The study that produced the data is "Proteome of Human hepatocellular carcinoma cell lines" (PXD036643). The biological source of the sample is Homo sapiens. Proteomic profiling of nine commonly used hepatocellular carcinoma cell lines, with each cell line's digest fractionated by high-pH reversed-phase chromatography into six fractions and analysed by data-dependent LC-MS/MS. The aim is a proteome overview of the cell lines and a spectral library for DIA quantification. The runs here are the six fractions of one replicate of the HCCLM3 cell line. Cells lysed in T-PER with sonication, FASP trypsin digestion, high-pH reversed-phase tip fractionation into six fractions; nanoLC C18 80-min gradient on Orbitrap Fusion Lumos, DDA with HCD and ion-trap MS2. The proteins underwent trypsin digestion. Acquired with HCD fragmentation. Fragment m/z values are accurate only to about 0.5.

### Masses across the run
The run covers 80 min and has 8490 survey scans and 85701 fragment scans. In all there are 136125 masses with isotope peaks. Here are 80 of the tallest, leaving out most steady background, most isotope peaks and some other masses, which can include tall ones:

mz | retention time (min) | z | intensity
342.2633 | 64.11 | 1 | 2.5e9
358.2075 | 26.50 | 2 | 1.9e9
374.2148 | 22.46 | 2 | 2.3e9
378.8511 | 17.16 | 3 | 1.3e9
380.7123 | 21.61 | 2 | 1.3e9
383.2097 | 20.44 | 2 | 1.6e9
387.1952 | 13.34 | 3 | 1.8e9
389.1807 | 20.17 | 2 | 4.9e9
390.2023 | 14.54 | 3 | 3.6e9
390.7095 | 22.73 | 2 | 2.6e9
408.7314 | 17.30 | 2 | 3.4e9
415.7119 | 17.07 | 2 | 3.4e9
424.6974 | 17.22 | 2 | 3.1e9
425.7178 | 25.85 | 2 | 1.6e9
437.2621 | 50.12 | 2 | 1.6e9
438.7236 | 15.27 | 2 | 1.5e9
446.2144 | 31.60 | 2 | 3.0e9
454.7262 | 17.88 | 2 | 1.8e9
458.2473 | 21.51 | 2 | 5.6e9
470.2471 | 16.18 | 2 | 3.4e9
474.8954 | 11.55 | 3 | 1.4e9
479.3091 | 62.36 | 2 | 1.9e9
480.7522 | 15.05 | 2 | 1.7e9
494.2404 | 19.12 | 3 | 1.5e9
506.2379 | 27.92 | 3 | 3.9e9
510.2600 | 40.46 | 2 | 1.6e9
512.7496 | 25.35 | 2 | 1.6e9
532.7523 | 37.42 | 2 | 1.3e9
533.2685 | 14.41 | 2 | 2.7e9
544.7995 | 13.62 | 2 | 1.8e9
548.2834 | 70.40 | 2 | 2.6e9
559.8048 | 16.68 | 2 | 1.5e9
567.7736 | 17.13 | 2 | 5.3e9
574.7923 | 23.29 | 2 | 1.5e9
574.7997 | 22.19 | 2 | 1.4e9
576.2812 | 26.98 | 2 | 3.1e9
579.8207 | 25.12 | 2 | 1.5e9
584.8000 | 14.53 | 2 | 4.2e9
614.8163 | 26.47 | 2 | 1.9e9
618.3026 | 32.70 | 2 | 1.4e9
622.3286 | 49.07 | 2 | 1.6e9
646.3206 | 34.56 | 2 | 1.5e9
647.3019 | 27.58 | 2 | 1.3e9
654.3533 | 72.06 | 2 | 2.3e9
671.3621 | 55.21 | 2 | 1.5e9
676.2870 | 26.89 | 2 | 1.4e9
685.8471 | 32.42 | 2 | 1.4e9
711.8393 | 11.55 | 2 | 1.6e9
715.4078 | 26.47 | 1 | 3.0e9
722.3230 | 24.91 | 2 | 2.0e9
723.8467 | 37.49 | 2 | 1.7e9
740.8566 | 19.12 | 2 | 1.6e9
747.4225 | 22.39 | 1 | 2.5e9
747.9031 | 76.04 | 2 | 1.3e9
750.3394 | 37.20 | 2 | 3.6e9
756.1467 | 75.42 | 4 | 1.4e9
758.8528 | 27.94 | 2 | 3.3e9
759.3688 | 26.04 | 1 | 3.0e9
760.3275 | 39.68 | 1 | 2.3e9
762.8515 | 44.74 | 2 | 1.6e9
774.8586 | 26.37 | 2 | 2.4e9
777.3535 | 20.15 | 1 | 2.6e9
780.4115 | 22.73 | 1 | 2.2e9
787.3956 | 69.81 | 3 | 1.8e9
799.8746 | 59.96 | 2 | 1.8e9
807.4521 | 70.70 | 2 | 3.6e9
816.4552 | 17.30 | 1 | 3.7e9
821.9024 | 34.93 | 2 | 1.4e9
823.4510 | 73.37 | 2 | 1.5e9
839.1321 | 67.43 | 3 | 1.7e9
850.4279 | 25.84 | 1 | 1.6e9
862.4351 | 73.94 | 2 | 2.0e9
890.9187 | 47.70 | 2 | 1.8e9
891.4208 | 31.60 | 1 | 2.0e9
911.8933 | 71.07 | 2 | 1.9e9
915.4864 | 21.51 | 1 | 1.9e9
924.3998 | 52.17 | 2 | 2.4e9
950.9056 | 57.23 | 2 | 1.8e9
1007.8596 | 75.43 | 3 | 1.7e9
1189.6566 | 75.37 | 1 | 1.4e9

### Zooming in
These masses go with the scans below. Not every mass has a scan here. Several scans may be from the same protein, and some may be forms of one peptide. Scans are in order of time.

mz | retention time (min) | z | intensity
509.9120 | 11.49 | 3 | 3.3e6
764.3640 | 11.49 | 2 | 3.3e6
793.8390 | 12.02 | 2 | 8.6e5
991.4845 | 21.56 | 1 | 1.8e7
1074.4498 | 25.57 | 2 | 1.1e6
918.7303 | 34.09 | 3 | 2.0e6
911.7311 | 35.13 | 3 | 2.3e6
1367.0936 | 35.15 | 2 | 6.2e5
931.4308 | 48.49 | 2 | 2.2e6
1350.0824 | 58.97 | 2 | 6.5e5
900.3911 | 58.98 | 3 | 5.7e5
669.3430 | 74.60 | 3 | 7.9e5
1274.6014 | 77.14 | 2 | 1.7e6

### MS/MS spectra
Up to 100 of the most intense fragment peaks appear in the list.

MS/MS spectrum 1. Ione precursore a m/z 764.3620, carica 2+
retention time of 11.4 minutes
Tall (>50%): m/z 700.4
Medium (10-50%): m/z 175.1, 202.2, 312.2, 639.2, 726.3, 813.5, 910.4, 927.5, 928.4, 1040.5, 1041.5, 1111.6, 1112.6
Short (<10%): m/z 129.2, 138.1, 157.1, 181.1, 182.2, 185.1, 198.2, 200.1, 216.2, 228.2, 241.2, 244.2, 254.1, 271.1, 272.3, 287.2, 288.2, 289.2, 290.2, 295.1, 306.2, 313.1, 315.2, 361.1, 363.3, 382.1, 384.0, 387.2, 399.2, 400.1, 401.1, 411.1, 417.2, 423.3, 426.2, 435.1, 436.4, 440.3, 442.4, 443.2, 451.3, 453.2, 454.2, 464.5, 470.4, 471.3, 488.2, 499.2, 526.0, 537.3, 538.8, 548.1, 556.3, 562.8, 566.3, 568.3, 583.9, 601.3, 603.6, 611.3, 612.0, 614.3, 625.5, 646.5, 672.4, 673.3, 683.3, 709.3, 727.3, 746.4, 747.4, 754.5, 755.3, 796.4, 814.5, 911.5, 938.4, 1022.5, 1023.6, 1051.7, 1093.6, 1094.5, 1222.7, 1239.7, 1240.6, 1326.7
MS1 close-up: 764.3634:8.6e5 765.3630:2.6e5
Candidates, best first: {"SNSQALNSSAQQHR": "secure"}
Assignments: y1-H2O at 157.1, y1 at 175.1, b2-NH3 at 185.1, b2 at 202.2, b3-H2O at 271.1, b3 at 289.2, y2-NH3 at 295.1, y2 at 312.2, b4-H2O at 399.2, b4-NH3 at 400.1, b4 at 417.2, y3 at 440.3, b5-NH3 at 471.3, b5 at 488.2, y4 at 568.3, b6 at 601.3, y5 at 639.2, y6 at 726.3, y6 13C at 727.3, y7-NH3 at 796.4, y7 at 813.5, y7 13C at 814.5, y8-NH3 at 910.4, y8-NH3 13C at 911.5, y8 at 927.5, y8 13C at 928.4, y9-H2O at 1022.5, y9 at 1040.5, y9 13C at 1041.5, y10-H2O at 1093.6, y10-NH3 at 1094.5, y10 at 1111.6, y10 13C at 1112.6, y11-NH3 at 1222.7, y11 at 1239.7, y11 13C at 1240.6, y12 at 1326.7

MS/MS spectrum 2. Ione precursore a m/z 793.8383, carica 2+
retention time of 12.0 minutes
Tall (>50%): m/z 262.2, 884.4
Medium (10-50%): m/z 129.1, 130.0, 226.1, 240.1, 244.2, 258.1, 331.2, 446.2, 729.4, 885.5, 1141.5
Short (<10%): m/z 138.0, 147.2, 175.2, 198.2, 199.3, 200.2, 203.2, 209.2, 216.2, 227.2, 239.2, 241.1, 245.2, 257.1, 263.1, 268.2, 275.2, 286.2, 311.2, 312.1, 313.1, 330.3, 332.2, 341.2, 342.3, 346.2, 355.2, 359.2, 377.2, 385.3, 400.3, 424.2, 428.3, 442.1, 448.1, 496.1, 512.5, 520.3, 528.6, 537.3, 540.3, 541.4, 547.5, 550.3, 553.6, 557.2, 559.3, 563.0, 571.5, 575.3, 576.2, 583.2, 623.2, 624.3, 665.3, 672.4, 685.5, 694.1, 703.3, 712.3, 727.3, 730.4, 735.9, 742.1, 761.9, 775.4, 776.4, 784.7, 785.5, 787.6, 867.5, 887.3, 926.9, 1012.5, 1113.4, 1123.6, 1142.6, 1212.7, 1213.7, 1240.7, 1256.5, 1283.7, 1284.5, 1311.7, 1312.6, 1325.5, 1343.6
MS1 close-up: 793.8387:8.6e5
Candidates, best first: {"DKSDEKPSYC(+57.02)N(+0.98)SR": "secure"}
Assignments: y1 at 175.2, a2 at 216.2, b2-H2O at 226.1, b2 at 244.2, y2 at 262.2, b3-H2O at 313.1, b3 at 331.2, y3-H2O at 359.2, y3 at 377.2, b4-H2O at 428.3, b4 at 446.2, y4 at 537.3, b5-H2O at 557.2, b5 at 575.3, b6 at 703.3, y7-NH3 at 867.5, y7 at 884.4, y7 13C at 885.5, y8 at 1012.5, y9-H2O at 1123.6, y9 at 1141.5, y9 13C at 1142.6, y10 at 1256.5, y11 at 1343.6

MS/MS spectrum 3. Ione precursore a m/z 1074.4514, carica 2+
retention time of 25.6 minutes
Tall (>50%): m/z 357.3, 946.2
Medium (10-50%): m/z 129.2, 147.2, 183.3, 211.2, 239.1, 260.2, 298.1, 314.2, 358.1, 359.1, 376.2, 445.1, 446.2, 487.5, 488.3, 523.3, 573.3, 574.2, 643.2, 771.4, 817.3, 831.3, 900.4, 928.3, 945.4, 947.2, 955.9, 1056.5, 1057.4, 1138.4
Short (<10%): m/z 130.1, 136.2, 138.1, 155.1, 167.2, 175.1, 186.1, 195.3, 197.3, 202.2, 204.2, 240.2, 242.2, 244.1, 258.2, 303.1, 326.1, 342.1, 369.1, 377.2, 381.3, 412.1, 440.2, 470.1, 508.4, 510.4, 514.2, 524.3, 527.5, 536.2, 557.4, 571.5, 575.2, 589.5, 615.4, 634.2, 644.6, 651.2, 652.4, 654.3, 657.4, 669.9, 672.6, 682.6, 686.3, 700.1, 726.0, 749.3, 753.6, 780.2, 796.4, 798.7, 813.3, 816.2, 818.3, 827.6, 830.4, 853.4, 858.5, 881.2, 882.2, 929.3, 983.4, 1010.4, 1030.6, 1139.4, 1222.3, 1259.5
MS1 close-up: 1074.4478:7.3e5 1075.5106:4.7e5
Candidates, best first: {"THHC(+57.02)SEEKEDEDYMPIK": "secure"}
Assignments: y1-H2O at 129.2, immonium Y at 136.2, y1 at 147.2, a2 at 211.2, b2 at 239.1, y2-H2O at 242.2, y2 at 260.2, y3 at 357.3, b3 at 376.2, b3 13C at 377.2, y4 at 488.3, b4 at 536.2, a7 at 853.4, b9 at 1138.4, b9 13C at 1139.4

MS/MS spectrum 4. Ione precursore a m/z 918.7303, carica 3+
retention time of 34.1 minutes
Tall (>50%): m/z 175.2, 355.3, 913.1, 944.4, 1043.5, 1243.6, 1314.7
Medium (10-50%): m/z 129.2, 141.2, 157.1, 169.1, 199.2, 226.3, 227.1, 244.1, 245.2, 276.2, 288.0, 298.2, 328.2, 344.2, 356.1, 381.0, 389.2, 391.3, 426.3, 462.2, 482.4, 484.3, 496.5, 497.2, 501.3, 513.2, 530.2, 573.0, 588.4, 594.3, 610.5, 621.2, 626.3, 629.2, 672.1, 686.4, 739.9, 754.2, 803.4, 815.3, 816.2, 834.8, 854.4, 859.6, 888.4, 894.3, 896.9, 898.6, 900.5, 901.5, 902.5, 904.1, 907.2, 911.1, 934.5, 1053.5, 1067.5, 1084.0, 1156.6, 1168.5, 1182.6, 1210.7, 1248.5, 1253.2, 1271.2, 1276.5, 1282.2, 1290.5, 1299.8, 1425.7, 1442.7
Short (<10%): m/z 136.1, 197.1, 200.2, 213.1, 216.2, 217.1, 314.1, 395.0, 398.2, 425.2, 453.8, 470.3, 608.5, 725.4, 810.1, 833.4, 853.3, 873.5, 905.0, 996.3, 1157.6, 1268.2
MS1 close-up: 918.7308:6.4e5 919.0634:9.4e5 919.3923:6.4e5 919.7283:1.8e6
Candidates, best first: {"RGPNYTSGYGTNSELSNPSETESER plus a sodium ion in place of a proton (+21.982 Da), site not determined": "probable"}
Assignments: a1 at 129.2, immonium Y at 136.1, y1-H2O at 157.1, y1 at 175.2, b2-NH3 at 197.1, b4^2 at 213.1, y3 at 391.3, b4 at 425.2, b5 at 588.4, y5 at 621.2, b8-H2O at 815.3, b8-H2O 13C at 816.2, b8 at 833.4, b17^2 at 911.1, parent-H2O^3 at 913.1, y8 at 934.5, b10 at 1053.5, b20^2 at 1067.5, y20^2 at 1084.0, y21-H2O^2 at 1156.6, b22^2 at 1182.6, y11 at 1248.5, y23^2 at 1271.2, b24^2 or y24-H2O^2 at 1290.5, y24^2 at 1299.8

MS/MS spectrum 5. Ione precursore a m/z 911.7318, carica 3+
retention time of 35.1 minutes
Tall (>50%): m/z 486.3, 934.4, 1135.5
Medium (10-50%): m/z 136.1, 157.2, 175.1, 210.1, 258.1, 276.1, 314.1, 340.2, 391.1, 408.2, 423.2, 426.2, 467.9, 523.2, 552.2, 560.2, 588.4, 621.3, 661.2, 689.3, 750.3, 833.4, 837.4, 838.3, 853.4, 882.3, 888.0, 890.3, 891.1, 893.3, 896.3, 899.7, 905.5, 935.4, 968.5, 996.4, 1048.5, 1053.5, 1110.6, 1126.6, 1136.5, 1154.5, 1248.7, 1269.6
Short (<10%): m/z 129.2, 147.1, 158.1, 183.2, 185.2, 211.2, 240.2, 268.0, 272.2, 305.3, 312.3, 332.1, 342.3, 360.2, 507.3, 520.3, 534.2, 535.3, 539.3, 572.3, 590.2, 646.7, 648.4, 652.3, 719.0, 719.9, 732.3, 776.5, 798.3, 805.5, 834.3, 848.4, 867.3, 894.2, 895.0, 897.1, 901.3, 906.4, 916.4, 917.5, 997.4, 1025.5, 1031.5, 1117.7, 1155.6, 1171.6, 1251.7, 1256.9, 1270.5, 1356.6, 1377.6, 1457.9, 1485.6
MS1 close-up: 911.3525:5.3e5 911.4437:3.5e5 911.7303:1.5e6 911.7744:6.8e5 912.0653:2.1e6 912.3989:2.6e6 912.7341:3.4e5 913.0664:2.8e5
Relative to scan 4, this peptide measures about 21.00 Da lighter. Shared peaks include scan 4's b5, b8, b10, y1, y3, y5, y8 and y11.
Candidates, best first: {"RGPNYTSGYGTN(+0.98)SELSNPSETESER": "probable"}
Assignments: a1 at 129.2, immonium Y at 136.1, y1 at 175.1, y3 at 391.1, b4-NH3 at 408.2, y8^2 at 467.9, y4 at 520.3, b5 at 588.4, y5 at 621.3, b6 or y12^2 at 689.3, y6-H2O at 732.3, y6 at 750.3, a8 at 805.5, b8 at 833.4, b8 13C at 834.3, y7 at 837.4, y7 13C at 838.3, y8-H2O at 916.4, y8 at 934.4, y8 13C at 935.4, a9 at 968.5, b9 at 996.4, b9 13C at 997.4, a10 at 1025.5, y9-NH3 at 1031.5, y9 at 1048.5, b10 at 1053.5, a11 at 1126.6, y10 at 1135.5, y10 13C at 1136.5, b11 at 1154.5, b11 13C at 1155.6, y11 at 1248.7, b12 at 1269.6, b12 13C at 1270.5, b13 at 1356.6, y12 at 1377.6, b14 at 1485.6

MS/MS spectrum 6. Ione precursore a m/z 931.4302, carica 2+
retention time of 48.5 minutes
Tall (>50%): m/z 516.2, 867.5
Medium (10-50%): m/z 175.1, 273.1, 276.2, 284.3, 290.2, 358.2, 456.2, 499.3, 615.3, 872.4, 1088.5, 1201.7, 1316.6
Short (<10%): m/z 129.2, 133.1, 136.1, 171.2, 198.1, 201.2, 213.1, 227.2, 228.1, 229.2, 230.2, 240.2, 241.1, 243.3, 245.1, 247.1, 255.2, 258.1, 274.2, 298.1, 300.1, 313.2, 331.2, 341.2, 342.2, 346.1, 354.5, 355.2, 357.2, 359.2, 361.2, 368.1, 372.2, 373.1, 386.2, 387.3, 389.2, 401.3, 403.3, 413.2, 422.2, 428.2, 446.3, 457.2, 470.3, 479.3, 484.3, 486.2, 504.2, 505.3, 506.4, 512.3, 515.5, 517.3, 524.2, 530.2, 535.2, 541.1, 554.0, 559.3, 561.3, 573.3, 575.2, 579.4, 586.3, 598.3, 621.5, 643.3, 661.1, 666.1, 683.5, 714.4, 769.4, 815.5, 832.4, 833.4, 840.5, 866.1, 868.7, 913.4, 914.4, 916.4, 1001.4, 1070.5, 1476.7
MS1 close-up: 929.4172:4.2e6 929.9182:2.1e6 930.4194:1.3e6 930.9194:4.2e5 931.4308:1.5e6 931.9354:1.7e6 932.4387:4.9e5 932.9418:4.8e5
Candidates, best first: {"SGAGLC(+57.02)DISEGTVVPEDR": "secure"}
Assignments: y1 at 175.1, b3-H2O at 198.1, a4 at 245.1, b4-H2O at 255.2, b4 at 273.1, y2 at 290.2, a5 at 358.2, b5 at 386.2, y3-H2O at 401.3, y4-NH3 at 499.3, y4 at 516.2, y4 13C at 517.3, y5-NH3 at 598.3, y5 at 615.3, b7-H2O at 643.3, y6 at 714.4, y8 at 872.4, y9 at 1001.4, y10-H2O at 1070.5, y10 at 1088.5, y11 at 1201.7, y12 at 1316.6, y13 at 1476.7

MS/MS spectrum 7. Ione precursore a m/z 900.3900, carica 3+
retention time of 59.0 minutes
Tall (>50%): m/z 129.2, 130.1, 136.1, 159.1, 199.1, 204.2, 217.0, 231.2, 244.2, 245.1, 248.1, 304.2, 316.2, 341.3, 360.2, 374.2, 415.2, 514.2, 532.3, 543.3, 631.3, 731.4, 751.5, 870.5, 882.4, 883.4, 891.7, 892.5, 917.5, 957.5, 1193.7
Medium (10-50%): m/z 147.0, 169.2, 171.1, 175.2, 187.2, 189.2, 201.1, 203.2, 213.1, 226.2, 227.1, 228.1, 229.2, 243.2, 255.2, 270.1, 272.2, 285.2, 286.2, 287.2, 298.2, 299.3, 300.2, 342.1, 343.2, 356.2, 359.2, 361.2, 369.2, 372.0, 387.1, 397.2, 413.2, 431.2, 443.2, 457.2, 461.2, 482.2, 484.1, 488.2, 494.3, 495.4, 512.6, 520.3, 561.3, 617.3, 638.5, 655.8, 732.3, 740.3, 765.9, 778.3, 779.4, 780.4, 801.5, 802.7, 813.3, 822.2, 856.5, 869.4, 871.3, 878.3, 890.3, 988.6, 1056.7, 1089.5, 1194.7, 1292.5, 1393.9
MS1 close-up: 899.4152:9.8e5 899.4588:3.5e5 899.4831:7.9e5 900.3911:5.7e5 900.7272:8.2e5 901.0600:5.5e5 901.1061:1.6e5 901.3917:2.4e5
Candidates, best first: {"TDEDAVLMDGMTESDTASVNENGLGK": "secure"}
Assignments: y1-H2O at 129.2, y1 at 147.0, a2 at 189.2, y2 at 204.2, b2 at 217.0, y4 at 374.2, b4 at 461.2, y5 at 488.2, b5 at 532.3, y6 at 617.3, b6 at 631.3, y7 at 731.4, y7 13C at 732.3, b16^2 at 856.5, y9 at 917.5, y10 at 988.6, y11 at 1089.5

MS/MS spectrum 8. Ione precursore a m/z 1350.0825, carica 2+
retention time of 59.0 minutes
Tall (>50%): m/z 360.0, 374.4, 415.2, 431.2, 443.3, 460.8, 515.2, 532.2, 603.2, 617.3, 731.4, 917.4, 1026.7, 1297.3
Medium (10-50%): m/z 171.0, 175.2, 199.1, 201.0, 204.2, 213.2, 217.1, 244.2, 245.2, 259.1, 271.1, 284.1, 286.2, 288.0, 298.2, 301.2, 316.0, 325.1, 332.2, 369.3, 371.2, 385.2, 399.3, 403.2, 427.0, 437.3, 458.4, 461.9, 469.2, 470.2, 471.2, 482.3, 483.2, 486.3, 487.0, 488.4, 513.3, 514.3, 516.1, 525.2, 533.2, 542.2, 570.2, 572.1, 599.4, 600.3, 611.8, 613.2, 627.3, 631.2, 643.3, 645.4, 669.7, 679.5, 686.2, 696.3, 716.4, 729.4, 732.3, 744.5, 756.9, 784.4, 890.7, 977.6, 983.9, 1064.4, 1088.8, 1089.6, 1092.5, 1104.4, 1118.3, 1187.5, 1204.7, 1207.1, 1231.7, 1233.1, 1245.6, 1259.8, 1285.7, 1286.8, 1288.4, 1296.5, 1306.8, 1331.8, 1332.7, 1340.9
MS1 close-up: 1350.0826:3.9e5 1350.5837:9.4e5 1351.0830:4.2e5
Same neutral mass as scan 7, at another charge and at about the same time. The peaks in common include scan 7's b6, y2, y4, y5, y6, y7, y9 and y11.
Candidates, best first: {"TDEDAVLMDGMTESDTASVNENGLGK": "secure"}
Assignments: b2-H2O at 199.1, y2 at 204.2, b2 at 217.1, y4 at 374.4, y5-H2O at 470.2, y5 at 488.4, b5-H2O at 514.3, b5 at 532.2, b5 13C at 533.2, b6-H2O at 613.2, y6 at 617.3, b6 at 631.2, a7 at 716.4, y7 at 731.4, y7 13C at 732.3, b7 at 744.5, y9 at 917.4, y11 at 1089.6, y12-NH3 at 1187.5, y12 at 1204.7, parent-H2O^2 at 1340.9

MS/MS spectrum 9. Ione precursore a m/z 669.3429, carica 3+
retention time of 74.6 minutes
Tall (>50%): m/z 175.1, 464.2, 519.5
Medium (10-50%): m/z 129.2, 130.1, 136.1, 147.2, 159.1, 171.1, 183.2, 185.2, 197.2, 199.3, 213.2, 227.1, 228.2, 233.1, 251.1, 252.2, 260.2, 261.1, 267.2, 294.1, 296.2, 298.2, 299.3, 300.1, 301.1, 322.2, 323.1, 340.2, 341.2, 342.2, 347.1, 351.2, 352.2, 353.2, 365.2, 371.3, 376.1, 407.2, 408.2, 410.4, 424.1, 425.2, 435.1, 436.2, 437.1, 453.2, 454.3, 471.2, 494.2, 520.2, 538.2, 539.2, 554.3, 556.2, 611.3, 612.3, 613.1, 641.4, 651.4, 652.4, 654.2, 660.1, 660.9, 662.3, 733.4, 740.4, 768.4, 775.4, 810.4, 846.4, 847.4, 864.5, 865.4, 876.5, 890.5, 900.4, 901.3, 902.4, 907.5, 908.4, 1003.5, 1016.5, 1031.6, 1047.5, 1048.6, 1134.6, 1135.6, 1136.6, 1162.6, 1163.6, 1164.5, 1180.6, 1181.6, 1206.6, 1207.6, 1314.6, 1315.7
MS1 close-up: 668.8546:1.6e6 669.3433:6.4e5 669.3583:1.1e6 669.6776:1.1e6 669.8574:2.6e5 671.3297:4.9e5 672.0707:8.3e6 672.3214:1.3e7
Candidates, best first: {"IHNAPELALFC(+57.02)EGFFLK": "secure"}
Assignments: y1 at 147.2, b3^2 at 183.2, b2-H2O at 233.1, b2 at 251.1, y2 at 260.2, b5^2 at 267.2, b3-H2O at 347.1, b3 at 365.2, y3 at 407.2, b4 at 436.2, b4 13C at 437.1, y4 at 554.3, y5 at 611.3, b6 at 662.3, y6 at 740.4, b7 at 775.4, b8 at 846.4, b8 13C at 847.4, y7 at 900.4, y7 13C at 901.3, y8 at 1047.5, y8 13C at 1048.6

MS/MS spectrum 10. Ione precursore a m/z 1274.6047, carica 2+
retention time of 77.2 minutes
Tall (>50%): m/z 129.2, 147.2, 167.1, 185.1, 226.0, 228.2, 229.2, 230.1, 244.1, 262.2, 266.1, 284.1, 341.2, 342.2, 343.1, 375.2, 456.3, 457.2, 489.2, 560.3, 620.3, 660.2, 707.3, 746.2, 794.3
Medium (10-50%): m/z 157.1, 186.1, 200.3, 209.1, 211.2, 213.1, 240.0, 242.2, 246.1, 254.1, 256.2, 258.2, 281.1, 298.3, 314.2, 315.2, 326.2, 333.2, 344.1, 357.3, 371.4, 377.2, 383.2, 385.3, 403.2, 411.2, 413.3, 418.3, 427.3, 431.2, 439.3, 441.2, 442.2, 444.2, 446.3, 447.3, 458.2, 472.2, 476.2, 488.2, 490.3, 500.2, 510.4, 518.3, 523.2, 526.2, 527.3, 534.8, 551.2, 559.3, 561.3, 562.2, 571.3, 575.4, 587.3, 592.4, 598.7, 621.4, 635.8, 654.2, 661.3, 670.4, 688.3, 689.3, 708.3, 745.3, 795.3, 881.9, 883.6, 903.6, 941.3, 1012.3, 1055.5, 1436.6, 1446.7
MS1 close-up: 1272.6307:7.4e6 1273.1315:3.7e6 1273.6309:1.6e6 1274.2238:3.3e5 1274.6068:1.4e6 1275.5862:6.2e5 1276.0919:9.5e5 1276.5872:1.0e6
Candidates, best first: {"DKPSVFSGLLGFEDNFSSMNLDK isolated at M+1": "secure"}
Assignments: y1 at 147.2, b2 at 244.1, y2 at 262.2, b3 at 341.2, y3 at 375.2, b4-NH3 at 411.2, y4 at 489.2, y5 at 620.3, y6 at 707.3, y6 13C at 708.3, y7 at 794.3, y7 13C at 795.3, y9 at 1055.5, y12 at 1446.7

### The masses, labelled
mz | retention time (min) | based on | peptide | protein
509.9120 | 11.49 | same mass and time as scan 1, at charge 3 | SNSQALNSSAQQHR | ABTB2
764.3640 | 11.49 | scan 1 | SNSQALNSSAQQHR | ABTB2
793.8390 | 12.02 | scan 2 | DKSDEKPSYC(+57.02)N(+0.98)SR | LRP1
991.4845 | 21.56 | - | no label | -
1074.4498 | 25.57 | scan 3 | THHC(+57.02)SEEKEDEDYMPIK | PPIL4
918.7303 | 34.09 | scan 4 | RGPNYTSGYGTNSELSNPSETESER plus a sodium ion in place of a proton (+21.982 Da), site not determined | FXR1
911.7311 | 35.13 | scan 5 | RGPNYTSGYGTN(+0.98)SELSNPSETESER | FXR1
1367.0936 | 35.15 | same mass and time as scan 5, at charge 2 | RGPNYTSGYGTN(+0.98)SELSNPSETESER | FXR1
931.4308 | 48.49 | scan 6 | SGAGLC(+57.02)DISEGTVVPEDR | STXBP5
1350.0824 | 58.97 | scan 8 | TDEDAVLMDGMTESDTASVNENGLGK | a variant or close relative of FXR1
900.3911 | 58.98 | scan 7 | TDEDAVLMDGMTESDTASVNENGLGK | a variant or close relative of FXR1
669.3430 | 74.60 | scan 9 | IHNAPELALFC(+57.02)EGFFLK | ABTB2
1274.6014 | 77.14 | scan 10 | DKPSVFSGLLGFEDNFSSMNLDK isolated at M+1 | OCRL

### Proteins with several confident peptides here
- Scans 1 and 9: 2 peptides of Ankyrin repeat and BTB/POZ domain-containing protein 2 (ABTB2, Q8N961). These scans cover residues 37-50 and 961-977 of its 1025 residues.
- Scans 4, 5, 7 and 8: 2 peptides of RNA-binding protein FXR1 (FXR1, P51114) or of its close relatives.